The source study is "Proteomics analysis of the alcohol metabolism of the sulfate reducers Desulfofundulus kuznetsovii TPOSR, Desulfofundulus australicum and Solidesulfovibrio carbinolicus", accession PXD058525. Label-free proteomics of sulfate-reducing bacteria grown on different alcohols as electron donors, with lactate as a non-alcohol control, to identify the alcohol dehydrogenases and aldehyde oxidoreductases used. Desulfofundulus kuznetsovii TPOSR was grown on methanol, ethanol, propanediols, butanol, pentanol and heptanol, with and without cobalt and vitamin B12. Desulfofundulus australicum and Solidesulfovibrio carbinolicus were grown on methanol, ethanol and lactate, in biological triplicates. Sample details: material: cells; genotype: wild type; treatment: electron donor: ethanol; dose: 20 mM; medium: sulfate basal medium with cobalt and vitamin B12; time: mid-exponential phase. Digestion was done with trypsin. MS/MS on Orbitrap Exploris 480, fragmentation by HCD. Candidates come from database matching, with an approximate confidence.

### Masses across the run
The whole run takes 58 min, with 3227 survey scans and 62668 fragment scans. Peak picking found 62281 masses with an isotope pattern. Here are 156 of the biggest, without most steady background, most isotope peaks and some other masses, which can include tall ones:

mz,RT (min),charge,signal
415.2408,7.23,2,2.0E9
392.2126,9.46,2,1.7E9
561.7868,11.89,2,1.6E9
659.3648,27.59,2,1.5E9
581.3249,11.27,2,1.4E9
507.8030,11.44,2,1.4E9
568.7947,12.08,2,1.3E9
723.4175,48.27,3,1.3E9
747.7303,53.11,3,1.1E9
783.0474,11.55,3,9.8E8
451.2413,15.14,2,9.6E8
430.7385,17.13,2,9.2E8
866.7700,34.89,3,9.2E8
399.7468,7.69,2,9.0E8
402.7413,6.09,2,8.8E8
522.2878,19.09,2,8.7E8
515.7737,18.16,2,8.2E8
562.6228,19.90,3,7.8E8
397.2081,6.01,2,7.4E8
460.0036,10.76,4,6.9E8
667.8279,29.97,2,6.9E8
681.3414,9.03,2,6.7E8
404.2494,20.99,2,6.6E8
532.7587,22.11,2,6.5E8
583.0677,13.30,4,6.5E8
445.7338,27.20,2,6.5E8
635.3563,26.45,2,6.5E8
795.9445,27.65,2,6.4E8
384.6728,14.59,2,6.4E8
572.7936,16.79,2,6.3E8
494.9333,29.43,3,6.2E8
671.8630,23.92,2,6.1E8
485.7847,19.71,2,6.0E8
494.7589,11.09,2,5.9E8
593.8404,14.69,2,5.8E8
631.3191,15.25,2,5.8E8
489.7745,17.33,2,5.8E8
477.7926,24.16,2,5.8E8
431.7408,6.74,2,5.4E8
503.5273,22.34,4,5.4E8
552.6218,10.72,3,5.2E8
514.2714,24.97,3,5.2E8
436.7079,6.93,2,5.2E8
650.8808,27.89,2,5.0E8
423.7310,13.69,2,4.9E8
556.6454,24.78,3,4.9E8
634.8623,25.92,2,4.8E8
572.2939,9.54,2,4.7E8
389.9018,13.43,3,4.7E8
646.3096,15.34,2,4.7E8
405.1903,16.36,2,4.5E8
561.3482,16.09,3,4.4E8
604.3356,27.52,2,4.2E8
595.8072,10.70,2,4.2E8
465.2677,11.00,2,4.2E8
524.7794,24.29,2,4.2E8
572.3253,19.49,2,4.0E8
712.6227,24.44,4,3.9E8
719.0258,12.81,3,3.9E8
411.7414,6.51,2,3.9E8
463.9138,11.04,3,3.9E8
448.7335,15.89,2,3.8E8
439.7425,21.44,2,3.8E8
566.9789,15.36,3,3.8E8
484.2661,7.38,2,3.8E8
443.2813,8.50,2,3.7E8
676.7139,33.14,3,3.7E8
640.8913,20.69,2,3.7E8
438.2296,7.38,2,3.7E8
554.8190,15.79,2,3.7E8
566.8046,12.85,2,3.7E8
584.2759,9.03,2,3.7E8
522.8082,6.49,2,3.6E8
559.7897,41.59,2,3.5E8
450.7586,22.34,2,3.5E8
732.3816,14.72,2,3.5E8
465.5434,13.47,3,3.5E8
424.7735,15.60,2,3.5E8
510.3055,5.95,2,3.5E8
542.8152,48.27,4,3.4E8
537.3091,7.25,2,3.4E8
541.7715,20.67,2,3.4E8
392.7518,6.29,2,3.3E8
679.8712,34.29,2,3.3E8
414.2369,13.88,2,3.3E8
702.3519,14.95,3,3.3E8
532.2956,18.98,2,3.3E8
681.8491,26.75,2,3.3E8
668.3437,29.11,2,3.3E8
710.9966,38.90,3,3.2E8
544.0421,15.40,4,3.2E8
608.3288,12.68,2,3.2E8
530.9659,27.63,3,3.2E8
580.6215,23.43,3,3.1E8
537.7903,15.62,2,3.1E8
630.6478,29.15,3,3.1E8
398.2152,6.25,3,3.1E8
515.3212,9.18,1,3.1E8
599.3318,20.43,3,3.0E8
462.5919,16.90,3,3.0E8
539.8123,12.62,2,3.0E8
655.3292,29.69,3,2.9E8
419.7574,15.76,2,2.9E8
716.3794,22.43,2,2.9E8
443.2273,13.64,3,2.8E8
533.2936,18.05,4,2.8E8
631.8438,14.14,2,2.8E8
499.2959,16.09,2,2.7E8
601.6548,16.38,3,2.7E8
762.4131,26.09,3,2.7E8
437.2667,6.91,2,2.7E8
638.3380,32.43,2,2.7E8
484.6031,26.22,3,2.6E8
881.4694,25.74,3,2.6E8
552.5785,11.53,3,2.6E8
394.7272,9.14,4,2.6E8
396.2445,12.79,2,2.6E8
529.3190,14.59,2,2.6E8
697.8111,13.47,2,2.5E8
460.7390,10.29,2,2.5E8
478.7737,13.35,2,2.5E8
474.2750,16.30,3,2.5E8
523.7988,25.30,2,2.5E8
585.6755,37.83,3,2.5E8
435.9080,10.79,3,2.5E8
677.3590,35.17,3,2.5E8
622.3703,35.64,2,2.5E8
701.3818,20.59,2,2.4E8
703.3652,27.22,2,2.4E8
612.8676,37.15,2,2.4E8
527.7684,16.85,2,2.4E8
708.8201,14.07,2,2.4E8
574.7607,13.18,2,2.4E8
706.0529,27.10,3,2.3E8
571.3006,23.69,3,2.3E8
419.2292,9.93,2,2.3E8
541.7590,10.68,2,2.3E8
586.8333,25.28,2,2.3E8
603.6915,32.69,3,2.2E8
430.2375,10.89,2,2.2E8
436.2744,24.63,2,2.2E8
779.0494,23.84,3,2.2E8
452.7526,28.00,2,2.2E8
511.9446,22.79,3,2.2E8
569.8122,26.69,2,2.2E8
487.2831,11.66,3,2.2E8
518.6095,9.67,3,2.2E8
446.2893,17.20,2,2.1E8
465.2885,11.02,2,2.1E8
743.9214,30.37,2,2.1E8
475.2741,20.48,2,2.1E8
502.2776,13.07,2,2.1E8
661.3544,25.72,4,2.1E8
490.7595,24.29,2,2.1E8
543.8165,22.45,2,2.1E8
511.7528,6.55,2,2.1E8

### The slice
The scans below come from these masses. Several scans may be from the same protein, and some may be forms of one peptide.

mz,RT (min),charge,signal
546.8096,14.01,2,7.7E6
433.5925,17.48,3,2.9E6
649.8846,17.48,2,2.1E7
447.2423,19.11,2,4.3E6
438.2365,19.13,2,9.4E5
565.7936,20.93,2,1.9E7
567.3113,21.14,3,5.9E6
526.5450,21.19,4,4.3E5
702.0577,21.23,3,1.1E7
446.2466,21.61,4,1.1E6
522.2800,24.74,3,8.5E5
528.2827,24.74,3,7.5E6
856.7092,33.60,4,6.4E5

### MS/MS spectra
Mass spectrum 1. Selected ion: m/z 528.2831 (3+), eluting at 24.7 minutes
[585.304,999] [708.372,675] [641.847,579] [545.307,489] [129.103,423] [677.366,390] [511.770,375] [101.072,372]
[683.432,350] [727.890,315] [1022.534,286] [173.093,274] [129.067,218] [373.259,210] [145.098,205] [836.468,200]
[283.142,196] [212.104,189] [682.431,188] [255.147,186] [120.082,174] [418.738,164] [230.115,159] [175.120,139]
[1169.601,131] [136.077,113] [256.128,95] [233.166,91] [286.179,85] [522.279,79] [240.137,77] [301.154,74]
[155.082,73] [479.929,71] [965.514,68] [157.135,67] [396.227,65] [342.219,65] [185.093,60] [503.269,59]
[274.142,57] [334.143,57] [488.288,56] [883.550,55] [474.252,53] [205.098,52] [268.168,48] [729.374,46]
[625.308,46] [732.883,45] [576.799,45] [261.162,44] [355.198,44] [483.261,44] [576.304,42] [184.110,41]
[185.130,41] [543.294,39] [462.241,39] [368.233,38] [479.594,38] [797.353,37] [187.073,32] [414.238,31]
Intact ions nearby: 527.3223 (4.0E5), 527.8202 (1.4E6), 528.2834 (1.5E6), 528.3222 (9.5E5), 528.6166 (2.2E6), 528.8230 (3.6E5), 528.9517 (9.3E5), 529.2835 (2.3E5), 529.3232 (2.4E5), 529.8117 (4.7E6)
Identified fragments: 175.120 = y1 +R; 373.259 = y3 +VV; 488.288 = y4 +D; 545.307 = y5 +G; 708.372 = y6 +Y; 836.468 = y7 +K; 418.738 = y7²⁺; 965.514 = y8 +E; 483.261 = y8²⁺; 1022.534 = y9 +G; 511.770 = y9²⁺; 1169.601 = y10 +F; 585.304 = y10²⁺; 641.847 = y11²⁺ +L; 677.366 = y12²⁺ +A; 727.890 = y13²⁺ +T; 129.067 = b2 +GA; 230.115 = b3 +T; 301.154 = b4 +A; 414.238 = b5 +L; 474.252 = y8-H2O²⁺; 576.304 = y10-H2O²⁺; 212.104 = b3-H2O; 283.142 = b4-H2O; 396.227 = b5-H2O; 543.294 = b6-H2O; 101.072 = a2; 522.279 = precursor-H2O³⁺; 145.098 = AT-CO internal; 155.082 = AT-H2O internal; 157.135 = AL-CO internal; 173.093 = AT internal; 185.130 = AL internal; 187.073 = GE internal; 205.098 = FG internal; 233.166 = LF-CO internal; 261.162 = LF internal; 268.168 = TAL-H2O internal; 286.179 = TAL internal; 334.143 = FGE internal; 462.241 = FGEK internal; 120.082 = Imm-F; 136.077 = Imm-Y
Peptide candidates:
#1 GATALFGEKYGDVVR 0.99
From: Alanine--tRNA ligase (alaS, A0A4P6HHZ8, Solidesulfovibrio carbinolicus)

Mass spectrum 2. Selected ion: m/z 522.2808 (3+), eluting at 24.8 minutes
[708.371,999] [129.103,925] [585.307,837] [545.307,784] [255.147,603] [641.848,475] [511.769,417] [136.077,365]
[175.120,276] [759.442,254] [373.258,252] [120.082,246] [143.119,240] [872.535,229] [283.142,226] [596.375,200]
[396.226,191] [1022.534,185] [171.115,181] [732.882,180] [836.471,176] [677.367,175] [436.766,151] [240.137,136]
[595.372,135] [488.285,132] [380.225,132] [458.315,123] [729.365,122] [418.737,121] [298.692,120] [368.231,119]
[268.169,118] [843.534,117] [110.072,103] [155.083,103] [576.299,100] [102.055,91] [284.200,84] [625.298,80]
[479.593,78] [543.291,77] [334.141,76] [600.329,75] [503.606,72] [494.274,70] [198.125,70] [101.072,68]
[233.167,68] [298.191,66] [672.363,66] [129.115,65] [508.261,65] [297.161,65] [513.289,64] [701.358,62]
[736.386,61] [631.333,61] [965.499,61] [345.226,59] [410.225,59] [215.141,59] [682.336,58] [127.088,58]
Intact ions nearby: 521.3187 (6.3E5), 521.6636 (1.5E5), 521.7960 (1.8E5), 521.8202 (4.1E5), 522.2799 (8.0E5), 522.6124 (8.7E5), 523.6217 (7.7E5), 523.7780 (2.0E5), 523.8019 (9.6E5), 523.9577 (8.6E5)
Compared with scan 1, this peptide measures about 18.01 Da lighter. Shared peaks include scan 1's y7, y7²⁺, y8, y9, y9²⁺, y10²⁺, y11²⁺ and y12²⁺. Shifted by that mass: that scan's b4 to 283.142, b5 to 396.226.
Identified fragments: 175.120 = y1 +R; 373.258 = y3 +VV; 488.285 = y4 +D; 545.307 = y5 +G; 708.371 = y6 +Y; 836.471 = y7 +K; 418.737 = y7²⁺; 965.499 = y8 +E; 1022.534 = y9 +G; 511.769 = y9²⁺; 585.307 = y10²⁺ +F; 641.848 = y11²⁺ +L; 677.367 = y12²⁺ +A; 479.593 = y13³⁺ +T[-18.0106]; 283.142 = b4; 396.226 = b5 +L; 543.291 = b6 +F; 729.365 = b8 +GE; 410.225 = y7-NH3²⁺; 576.299 = y10-H2O²⁺; 101.072 = a2; 255.147 = a4; 368.231 = a5; 127.088 = AT[-18.0106]-CO internal; 155.083 = AT[-18.0106] internal; 268.169 = T[-18.0106]AL internal; 334.141 = FGE internal; 102.055 = Imm-E; 120.082 = Imm-F; 129.115 = Imm-R; 136.077 = Imm-Y
Peptide candidates:
#1 GAT[-18.0106]ALFGEKYGDVVR 0.85
From: Alanine--tRNA ligase (alaS, A0A4P6HHZ8, Solidesulfovibrio carbinolicus)

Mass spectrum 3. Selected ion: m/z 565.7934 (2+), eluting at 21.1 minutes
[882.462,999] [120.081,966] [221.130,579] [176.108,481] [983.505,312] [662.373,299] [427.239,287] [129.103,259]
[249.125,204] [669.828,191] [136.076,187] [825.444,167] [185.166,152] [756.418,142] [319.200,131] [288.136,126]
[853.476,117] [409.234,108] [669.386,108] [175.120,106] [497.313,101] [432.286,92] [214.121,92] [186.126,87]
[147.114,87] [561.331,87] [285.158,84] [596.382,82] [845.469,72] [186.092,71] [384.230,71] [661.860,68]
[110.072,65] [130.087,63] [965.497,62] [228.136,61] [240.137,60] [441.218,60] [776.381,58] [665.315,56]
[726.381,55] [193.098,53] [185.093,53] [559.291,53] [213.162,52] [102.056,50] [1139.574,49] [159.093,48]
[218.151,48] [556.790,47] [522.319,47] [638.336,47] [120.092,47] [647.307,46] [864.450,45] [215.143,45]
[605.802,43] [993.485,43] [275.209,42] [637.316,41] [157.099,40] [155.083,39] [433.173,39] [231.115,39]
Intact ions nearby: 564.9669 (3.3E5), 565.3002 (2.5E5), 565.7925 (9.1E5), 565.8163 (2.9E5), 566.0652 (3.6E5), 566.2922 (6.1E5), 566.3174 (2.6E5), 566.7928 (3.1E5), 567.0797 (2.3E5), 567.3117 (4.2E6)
Identified fragments: 147.114 = y1 +K; 218.151 = y2 +A; 319.200 = y3 +T; 432.286 = y4 +L; 561.331 = y5 +E; 662.373 = y6 +T; 825.444 = y7 +Y; 882.462 = y8 +G; 983.505 = y9 +T; 249.125 = b2 +FT; 129.103 = y1-H2O; 130.087 = y1-NH3; 864.450 = y8-H2O; 965.497 = y9-H2O; 231.115 = b2-H2O; 288.136 = b3-H2O; 221.130 = a2; 556.790 = precursor-H2O²⁺; 215.143 = LT internal; 102.056 = Imm-E; 120.081 = Imm-F; 136.076 = Imm-Y
Peptide candidates:
#1 FTGYTELTAK 0.99
From: Alanine--tRNA ligase (alaS, A0A4P6HHZ8, Solidesulfovibrio carbinolicus)
Likely also present: YDPSFLPHR (2+, m/z 566.29): 175.120 = y1; 409.234 = y3; 522.319 = y4; 669.386 = y5; 756.418 = y6; 853.476 = y7

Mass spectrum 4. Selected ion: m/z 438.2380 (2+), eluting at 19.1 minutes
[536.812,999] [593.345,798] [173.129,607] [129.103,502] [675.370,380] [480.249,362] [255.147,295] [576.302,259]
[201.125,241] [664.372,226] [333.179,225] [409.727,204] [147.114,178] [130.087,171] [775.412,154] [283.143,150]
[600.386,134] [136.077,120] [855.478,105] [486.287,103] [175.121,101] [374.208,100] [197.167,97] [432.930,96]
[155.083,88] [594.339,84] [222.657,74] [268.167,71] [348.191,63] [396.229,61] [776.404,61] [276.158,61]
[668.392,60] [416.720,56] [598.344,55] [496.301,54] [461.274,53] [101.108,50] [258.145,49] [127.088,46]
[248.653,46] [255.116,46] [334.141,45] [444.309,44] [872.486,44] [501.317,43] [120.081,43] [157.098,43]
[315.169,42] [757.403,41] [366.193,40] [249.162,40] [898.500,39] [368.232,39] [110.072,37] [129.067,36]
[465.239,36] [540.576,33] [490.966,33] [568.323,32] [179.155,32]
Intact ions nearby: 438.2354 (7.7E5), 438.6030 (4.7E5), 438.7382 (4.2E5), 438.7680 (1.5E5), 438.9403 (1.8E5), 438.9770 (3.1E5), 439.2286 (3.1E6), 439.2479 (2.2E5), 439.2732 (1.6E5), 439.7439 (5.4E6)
Against scan 2, the neutral mass is about 689.36 Da lighter. Shared peaks include scan 2's b4 and b5. Shifted by that mass: scan 2's y7 to 147.114 (y1 here), y9 to 333.179 (y3 here).
Identified fragments: 147.114 = y1 +K; 276.158 = y2 +E; 333.179 = y3 +G; 480.249 = y4 +F; 664.372 = y6 +AL; 374.208 = y7²⁺ +T[-18.0106]; 409.727 = y8²⁺ +A; 129.067 = b2 +GA; 283.143 = b4 +T[-18.0106]A; 396.229 = b5 +L; 129.103 = y1-H2O; 130.087 = y1-NH3; 258.145 = y2-H2O; 315.169 = y3-H2O; 576.302 = y5-NH3; 255.147 = a4; 368.232 = a5; 268.167 = T[-18.0106]AL internal; 334.141 = FGE internal; 101.108 = Imm-K; 120.081 = Imm-F
Peptide candidates:
#1 GAT[-18.0106]ALFGEK 0.90
From: Alanine--tRNA ligase (alaS, A0A4P6HHZ8, Solidesulfovibrio carbinolicus)

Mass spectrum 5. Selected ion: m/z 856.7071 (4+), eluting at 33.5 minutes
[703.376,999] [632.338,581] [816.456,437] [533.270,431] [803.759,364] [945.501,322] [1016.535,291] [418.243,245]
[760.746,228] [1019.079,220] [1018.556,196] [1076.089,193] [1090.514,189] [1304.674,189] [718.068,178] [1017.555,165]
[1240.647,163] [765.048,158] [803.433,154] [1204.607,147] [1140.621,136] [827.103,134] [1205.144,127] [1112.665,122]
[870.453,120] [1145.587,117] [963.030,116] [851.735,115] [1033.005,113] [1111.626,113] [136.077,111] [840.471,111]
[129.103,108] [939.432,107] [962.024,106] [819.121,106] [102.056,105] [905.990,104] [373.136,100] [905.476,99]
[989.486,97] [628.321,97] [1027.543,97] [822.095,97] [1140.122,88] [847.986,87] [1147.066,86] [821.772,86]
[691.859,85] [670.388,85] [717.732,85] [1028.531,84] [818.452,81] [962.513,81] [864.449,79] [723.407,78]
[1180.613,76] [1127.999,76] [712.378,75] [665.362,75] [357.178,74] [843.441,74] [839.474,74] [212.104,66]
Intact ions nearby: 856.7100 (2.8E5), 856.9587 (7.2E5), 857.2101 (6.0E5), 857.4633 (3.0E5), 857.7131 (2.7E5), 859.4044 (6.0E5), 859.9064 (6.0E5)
Identified fragments: 418.243 = y4; 533.270 = y5 +D; 632.338 = y6 +V; 703.376 = y7 +A; 816.456 = y8 +L; 945.501 = y9 +E; 1016.535 = y10 +A; 1145.587 = y11 +E; 864.449 = y16²⁺; 1027.543 = b10; 691.859 = b13²⁺ +QVQ; 905.476 = b17²⁺; 962.024 = b18²⁺ +L; 1018.556 = b19²⁺ +L; 1076.089 = b20²⁺ +D; 717.732 = b20³⁺; 1140.122 = b21²⁺ +Q; 803.433 = b22³⁺ +E; 827.103 = b23³⁺ +A; 1304.674 = b24²⁺ +E; 628.321 = y12-H2O²⁺; 357.178 = LDQ internal; 373.136 = DQE internal; 102.056 = Imm-E; 718.068 = b20³⁺ 13C; 1140.621 = b21²⁺ 13C
Peptide candidates:
#1 AGPELTAHHIQVQKGEILLDQEAELAVDAATR 0.90
From: Alanine--tRNA ligase (alaS, A0A4P6HHZ8, Solidesulfovibrio carbinolicus)

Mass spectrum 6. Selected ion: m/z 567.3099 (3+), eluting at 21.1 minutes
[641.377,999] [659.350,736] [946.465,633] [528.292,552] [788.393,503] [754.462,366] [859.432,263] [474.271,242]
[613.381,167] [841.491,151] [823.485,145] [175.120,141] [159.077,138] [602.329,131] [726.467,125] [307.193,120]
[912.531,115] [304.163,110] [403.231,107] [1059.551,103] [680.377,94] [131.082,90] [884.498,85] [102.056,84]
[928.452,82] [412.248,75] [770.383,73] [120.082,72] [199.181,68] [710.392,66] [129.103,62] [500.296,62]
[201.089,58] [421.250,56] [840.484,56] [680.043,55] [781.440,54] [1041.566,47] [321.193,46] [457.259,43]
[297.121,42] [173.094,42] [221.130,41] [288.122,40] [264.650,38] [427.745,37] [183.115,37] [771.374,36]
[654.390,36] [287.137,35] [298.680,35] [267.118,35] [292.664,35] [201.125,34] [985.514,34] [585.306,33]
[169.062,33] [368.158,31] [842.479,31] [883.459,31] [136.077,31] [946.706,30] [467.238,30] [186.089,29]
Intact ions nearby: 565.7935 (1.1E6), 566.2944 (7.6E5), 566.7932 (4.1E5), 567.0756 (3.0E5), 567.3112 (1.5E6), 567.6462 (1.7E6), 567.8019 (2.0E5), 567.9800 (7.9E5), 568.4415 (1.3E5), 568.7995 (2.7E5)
Identified fragments: 175.120 = y1 +R; 304.163 = y2 +E; 403.231 = y3 +V; 474.271 = y4 +A; 602.329 = y5 +Q; 659.350 = y6 +G; 788.393 = y7 +E; 859.432 = y8 +A; 946.465 = y9 +S; 1059.551 = y10 +I; 457.259 = b4; 528.292 = b5 +A; 264.650 = b5²⁺; 641.377 = b6 +L; 321.193 = b6²⁺; 754.462 = b7 +I; 841.491 = b8 +S; 421.250 = b8²⁺; 912.531 = b9 +A; 1041.566 = b10 +E; 287.137 = y2-NH3; 585.306 = y5-NH3; 292.664 = y5-H2O²⁺; 770.383 = y7-H2O; 771.374 = y7-NH3; 928.452 = y9-H2O; 823.485 = b8-H2O; 412.248 = b8-H2O²⁺; 500.296 = a5; 613.381 = a6; 726.467 = a7; 131.082 = SA-CO internal; 159.077 = SA internal; 173.094 = AE-CO internal; 183.115 = IS-H2O internal; 186.089 = NA internal; 201.089 = AE internal; 201.125 = IS internal; 288.122 = SAE internal; 102.056 = Imm-E
Peptide candidates:
#1 SRVNALISAEGQAVER 0.99
From: Alanine--tRNA ligase (alaS, A0A4P6HHZ8, Solidesulfovibrio carbinolicus)

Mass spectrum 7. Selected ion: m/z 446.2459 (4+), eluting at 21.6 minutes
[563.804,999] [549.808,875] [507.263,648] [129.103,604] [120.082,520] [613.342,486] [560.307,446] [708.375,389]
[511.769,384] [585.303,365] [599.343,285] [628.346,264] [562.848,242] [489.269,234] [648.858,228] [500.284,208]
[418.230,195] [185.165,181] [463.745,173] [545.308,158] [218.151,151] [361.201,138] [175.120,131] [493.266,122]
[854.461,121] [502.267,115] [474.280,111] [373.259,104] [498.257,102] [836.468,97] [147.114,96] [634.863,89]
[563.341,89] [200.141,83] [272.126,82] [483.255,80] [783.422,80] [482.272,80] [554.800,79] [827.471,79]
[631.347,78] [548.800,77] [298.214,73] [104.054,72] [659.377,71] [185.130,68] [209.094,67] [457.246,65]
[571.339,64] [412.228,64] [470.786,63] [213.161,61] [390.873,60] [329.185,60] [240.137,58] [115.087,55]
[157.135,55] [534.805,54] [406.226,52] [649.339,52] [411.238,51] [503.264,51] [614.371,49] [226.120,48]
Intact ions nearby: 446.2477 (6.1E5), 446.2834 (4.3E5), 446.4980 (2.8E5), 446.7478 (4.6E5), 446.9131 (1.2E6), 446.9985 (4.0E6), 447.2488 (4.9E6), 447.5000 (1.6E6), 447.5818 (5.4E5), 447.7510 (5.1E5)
Compared with scan 1, this peptide measures about 199.13 Da heavier. Recurring here: that scan's y1, y3, y5, y6, y7, y8²⁺, y9²⁺ and y10²⁺. Moved by the same mass: scan 1's b4 to 500.284 (b6 here).
Identified fragments: 175.120 = y1 +R; 373.259 = y3 +VV; 545.308 = y5 +GD; 708.375 = y6 +Y; 836.468 = y7 +K; 483.255 = y8²⁺ +E; 511.769 = y9²⁺ +G; 585.303 = y10²⁺ +F; 200.141 = b2 +AK; 500.284 = b6; 503.264 = y9-NH3²⁺; 240.137 = b3-NH3; 411.238 = b5-H2O; 412.228 = b5-NH3; 482.272 = b6-H2O; 272.126 = GDV internal; 120.082 = Imm-F
Peptide candidates:
#1 AKGATALFGEKYGDVVR 0.99
From: Alanine--tRNA ligase (alaS, A0A4P6HHZ8, Solidesulfovibrio carbinolicus)
Likely also present: RQGEALRDSIVAAAEAK (4+, m/z 447.00): 147.114 = y1; 218.151 = y2; 418.230 = y4; 489.269 = y5; 560.307 = y6; 659.377 = y7

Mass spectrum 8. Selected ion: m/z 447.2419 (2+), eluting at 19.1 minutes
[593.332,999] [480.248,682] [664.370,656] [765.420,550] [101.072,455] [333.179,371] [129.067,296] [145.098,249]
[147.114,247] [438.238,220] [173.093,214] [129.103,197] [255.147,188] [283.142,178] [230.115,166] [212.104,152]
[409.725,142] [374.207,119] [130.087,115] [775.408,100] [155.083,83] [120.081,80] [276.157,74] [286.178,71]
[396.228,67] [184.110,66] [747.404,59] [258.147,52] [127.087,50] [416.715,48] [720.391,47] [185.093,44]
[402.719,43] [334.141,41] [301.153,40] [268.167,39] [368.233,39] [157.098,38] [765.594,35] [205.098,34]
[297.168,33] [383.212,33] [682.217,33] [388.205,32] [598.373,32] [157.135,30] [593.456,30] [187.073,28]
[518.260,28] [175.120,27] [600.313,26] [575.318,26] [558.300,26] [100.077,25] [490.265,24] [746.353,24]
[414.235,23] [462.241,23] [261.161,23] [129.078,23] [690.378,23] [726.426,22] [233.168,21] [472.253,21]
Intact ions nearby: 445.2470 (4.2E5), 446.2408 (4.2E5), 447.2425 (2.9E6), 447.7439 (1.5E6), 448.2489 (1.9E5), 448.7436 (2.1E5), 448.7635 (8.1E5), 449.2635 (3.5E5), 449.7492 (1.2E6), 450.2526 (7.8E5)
Compared with scan 4, the neutral mass is about 18.01 Da heavier. Shared peaks include scan 4's b2, y1, y2, y3, y4 and y6. Shifted by that mass, divided by the ion's charge: that scan's b4 to 301.153, b5 to 414.235, y7²⁺ to 383.212.
Identified fragments: 147.114 = y1 +K; 276.157 = y2 +E; 333.179 = y3 +G; 480.248 = y4 +F; 593.332 = y5 +L; 297.168 = y5²⁺; 664.370 = y6 +A; 765.420 = y7 +T; 383.212 = y7²⁺; 129.067 = b2 +GA; 230.115 = b3 +T; 301.153 = b4 +A; 414.235 = b5 +L; 129.103 = y1-H2O; 130.087 = y1-NH3; 258.147 = y2-H2O; 462.241 = y4-H2O; 575.318 = y5-H2O; 747.404 = y7-H2O; 374.207 = y7-H2O²⁺; 409.725 = y8-H2O²⁺; 212.104 = b3-H2O; 283.142 = b4-H2O; 396.228 = b5-H2O; 600.313 = b7-H2O; 101.072 = a2; 438.238 = precursor-H2O²⁺; 145.098 = AT-CO internal; 155.083 = AT-H2O internal; 173.093 = AT internal; 187.073 = GE internal; 205.098 = FG internal; 233.168 = LF-CO internal; 261.161 = LF internal; 268.167 = TAL-H2O internal; 286.178 = TAL internal; 334.141 = FGE internal; 120.081 = Imm-F
Peptide candidates:
#1 GATALFGEK 0.99
From: Alanine--tRNA ligase (alaS, A0A4P6HHZ8, Solidesulfovibrio carbinolicus)

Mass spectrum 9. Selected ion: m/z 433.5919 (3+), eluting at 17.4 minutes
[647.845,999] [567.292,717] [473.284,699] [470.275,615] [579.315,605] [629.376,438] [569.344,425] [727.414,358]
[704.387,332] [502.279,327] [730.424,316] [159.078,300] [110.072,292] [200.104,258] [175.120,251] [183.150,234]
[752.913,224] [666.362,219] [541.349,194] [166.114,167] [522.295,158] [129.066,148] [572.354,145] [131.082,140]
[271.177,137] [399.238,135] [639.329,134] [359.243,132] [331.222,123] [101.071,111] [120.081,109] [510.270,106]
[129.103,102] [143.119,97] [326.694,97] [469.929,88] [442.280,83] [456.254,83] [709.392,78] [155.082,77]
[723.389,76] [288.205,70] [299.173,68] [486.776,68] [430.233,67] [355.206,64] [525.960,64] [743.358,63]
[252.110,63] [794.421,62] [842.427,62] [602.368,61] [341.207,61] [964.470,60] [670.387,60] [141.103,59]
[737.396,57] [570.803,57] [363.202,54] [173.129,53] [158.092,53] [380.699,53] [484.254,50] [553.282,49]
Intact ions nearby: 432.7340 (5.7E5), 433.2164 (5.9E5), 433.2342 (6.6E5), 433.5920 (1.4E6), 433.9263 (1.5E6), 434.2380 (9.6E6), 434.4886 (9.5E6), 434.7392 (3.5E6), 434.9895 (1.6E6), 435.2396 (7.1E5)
Identified fragments: 175.120 = y1 +R; 288.205 = y2 +L; 359.243 = y3 +A; 473.284 = y4 +N; 572.354 = y5 +V; 629.376 = y6 +G; 730.424 = y7 +T; 399.238 = b3 +RIE; 470.275 = b4 +A; 569.344 = b5 +V; 670.387 = b6 +T; 727.414 = b7 +G; 158.092 = y1-NH3; 271.177 = y2-NH3; 456.254 = y4-NH3; 326.694 = b6-H2O²⁺; 355.206 = b7-H2O²⁺; 442.280 = a4; 541.349 = a5; 299.173 = NAL internal
Peptide candidates:
#1 RIEAVTGVNALR 0.99
From: Alanine--tRNA ligase (alaS, A0A4P6HHZ8, Solidesulfovibrio carbinolicus)

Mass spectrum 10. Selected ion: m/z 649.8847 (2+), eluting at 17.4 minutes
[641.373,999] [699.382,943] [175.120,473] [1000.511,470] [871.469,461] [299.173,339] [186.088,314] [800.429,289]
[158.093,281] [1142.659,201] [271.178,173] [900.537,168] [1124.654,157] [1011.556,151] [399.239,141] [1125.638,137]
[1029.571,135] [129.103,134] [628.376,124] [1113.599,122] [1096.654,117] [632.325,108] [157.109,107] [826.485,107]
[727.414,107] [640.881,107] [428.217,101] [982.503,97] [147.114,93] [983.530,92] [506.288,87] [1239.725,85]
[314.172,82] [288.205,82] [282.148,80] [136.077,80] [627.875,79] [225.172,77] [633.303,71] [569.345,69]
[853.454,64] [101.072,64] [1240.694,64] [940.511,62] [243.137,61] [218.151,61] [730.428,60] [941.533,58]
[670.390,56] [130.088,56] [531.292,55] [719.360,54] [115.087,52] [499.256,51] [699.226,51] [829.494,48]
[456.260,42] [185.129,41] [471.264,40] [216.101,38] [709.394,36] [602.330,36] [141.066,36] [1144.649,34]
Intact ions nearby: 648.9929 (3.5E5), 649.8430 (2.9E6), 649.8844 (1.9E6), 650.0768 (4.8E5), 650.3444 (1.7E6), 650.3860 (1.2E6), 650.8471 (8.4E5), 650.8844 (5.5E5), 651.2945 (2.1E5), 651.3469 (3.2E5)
Same neutral mass as scan 9, in a different charge state and at about the same time. Recurring here: that scan's b3, b5, b6, b7, y1, y2 and y7.
Identified fragments: 175.120 = y1 +R; 288.205 = y2 +L; 730.428 = y7; 829.494 = y8 +V; 900.537 = y9 +A; 1029.571 = y10 +E; 1142.659 = y11 +I; 399.239 = b3 +RIE; 569.345 = b5 +AV; 670.390 = b6 +T; 727.414 = b7 +G; 826.485 = b8 +V; 1011.556 = b10 +NA; 506.288 = b10²⁺; 1124.654 = b11 +L; 157.109 = y1-H2O; 158.093 = y1-NH3; 271.178 = y2-NH3; 456.260 = y4-NH3; 1125.638 = y11-NH3; 709.394 = b7-H2O; 1096.654 = a11; 640.881 = precursor-H2O²⁺; 641.373 = precursor-NH3²⁺; 185.129 = AL internal; 243.137 = IE internal; 314.172 = IEA internal
Peptide candidates:
#1 RIEAVTGVNALR 0.99
From: Alanine--tRNA ligase (alaS, A0A4P6HHZ8, Solidesulfovibrio carbinolicus)
Likely also present: NALEATPAGGEIR (2+, m/z 649.84): 186.088 = b2; 299.173 = b3; 428.217 = b4; 499.256 = b5; 531.292 = y5; 602.330 = y6; 699.382 = y7; 800.429 = y8; 871.469 = y9; 1000.511 = y10; 1113.599 = y11

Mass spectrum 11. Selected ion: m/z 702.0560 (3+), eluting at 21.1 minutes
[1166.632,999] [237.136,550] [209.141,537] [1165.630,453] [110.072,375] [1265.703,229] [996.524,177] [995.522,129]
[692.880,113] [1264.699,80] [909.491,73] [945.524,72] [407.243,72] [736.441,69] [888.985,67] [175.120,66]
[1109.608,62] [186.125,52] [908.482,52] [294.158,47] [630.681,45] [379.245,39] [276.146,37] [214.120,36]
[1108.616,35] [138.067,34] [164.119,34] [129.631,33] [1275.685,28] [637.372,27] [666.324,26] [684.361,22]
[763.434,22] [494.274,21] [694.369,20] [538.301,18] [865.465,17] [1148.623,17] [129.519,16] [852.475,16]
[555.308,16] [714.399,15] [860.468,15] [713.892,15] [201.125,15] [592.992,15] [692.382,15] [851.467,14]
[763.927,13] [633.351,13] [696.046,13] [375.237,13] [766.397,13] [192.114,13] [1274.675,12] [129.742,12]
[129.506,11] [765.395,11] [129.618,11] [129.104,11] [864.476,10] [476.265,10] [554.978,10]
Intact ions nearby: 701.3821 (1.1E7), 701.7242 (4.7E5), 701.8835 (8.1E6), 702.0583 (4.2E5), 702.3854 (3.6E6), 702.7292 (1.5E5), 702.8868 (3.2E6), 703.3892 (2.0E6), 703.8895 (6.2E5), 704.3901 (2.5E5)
Identified fragments: 175.120 = y1 +R; 713.892 = y13²⁺; 763.434 = y14²⁺ +V; 860.468 = y16²⁺ +GH; 888.985 = y17²⁺ +G; 592.992 = y17³⁺; 945.524 = y18²⁺ +L; 214.120 = b2 +NV; 908.482 = b18²⁺; 851.467 = y16-H2O²⁺; 186.125 = a2; 696.046 = precursor-NH3³⁺; 110.072 = Imm-H; 714.399 = y13²⁺ 13C
Peptide candidates:
#1 NVLGGHVNQAGSLVTPDRLR with an M+1 precursor 0.85
From: Alanine--tRNA ligase (alaS, A0A4P6HHZ8, Solidesulfovibrio carbinolicus)

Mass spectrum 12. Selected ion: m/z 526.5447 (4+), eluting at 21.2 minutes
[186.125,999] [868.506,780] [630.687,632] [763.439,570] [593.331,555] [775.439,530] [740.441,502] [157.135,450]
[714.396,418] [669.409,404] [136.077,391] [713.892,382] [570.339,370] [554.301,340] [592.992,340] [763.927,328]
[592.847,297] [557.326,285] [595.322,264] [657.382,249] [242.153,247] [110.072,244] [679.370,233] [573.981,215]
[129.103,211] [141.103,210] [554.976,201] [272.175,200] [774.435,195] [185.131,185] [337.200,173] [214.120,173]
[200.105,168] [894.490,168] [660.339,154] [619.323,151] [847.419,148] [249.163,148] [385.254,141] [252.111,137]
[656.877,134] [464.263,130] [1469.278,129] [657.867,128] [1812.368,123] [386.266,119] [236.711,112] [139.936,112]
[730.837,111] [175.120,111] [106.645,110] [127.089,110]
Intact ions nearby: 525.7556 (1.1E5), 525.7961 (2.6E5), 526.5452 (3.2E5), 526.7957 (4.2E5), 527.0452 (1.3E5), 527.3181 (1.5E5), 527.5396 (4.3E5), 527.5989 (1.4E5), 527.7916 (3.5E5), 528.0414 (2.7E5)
Identified fragments: 175.120 = y1 +R; 557.326 = y10²⁺; 592.847 = y11²⁺ +A; 656.877 = y12²⁺ +Q; 713.892 = y13²⁺ +N; 763.439 = y14²⁺ +V; 554.976 = y15³⁺ +H; 573.981 = y16³⁺ +G; 592.992 = y17³⁺ +G; 630.687 = y18³⁺ +L; 214.120 = b2 +NV; 186.125 = a2; 252.111 = GGH internal; 110.072 = Imm-H; 593.331 = y17³⁺ 13C; 714.396 = y13²⁺ 13C
Peptide candidates:
#1 NVLGGHVNQAGSLVTPDRLR 0.99
From: Alanine--tRNA ligase (alaS, A0A4P6HHZ8, Solidesulfovibrio carbinolicus)
Likely also present: ALGAAVNALPR (2+, m/z 526.82): 185.131 = b2; 242.153 = b3; 272.175 = y2; 570.339 = y5; 669.409 = y6; 868.506 = y9

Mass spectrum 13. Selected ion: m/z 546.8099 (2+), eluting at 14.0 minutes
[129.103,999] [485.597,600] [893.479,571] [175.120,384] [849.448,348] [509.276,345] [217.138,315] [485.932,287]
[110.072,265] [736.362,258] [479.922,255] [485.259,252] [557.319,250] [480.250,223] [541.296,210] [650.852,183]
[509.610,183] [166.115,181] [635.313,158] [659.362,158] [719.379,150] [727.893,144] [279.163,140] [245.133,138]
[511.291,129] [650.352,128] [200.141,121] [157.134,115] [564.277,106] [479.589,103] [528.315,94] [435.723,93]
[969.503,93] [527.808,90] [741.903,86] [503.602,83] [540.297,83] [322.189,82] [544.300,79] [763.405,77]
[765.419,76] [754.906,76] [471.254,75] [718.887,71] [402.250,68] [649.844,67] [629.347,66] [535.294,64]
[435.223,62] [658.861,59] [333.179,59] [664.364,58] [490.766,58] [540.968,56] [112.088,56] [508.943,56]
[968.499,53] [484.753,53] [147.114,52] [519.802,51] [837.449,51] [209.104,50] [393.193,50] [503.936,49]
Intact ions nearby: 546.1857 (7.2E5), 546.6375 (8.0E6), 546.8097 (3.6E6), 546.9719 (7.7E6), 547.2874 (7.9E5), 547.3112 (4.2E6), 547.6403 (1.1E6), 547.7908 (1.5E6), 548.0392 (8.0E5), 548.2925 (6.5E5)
Relative to scan 8, the neutral mass is about 199.14 Da heavier. The peaks in common include scan 8's y1, y3, y4 and y7.
Identified fragments: 147.114 = y1 +K; 333.179 = y3 +GE; 480.250 = y4 +F; 765.419 = y7 +TAL; 893.479 = y9 +GA; 511.291 = y10²⁺ +K; 200.141 = b2 +AK; 129.103 = y1-H2O
Peptide candidates:
#1 AKGATALFGEK 0.90
From: Alanine--tRNA ligase (alaS, A0A4P6HHZ8, Solidesulfovibrio carbinolicus)

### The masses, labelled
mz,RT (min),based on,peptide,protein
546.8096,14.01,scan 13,AKGATALFGEK,alaS
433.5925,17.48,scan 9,RIEAVTGVNALR,alaS
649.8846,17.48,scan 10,RIEAVTGVNALR,alaS
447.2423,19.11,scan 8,GATALFGEK,alaS
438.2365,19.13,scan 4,GAT[-18.0106]ALFGEK,alaS
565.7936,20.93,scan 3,FTGYTELTAK,alaS
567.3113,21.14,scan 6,SRVNALISAEGQAVER,alaS
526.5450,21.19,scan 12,NVLGGHVNQAGSLVTPDRLR,alaS
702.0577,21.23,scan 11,NVLGGHVNQAGSLVTPDRLR with an M+1 precursor,alaS
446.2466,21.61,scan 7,AKGATALFGEKYGDVVR,alaS
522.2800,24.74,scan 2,GAT[-18.0106]ALFGEKYGDVVR,alaS
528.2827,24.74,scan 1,GATALFGEKYGDVVR,alaS
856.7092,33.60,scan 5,AGPELTAHHIQVQKGEILLDQEAELAVDAATR,alaS

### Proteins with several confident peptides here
- Scans 1, 2, 3, 4, 5, 6, 7, 8, 9, 10, 11, 12 and 13: 9 peptides of Alanine--tRNA ligase (alaS, A0A4P6HHZ8, Solidesulfovibrio carbinolicus). These scans cover residues 462-487, 532-563, 582-601, 644-660 and 700-711 of its 880 residues.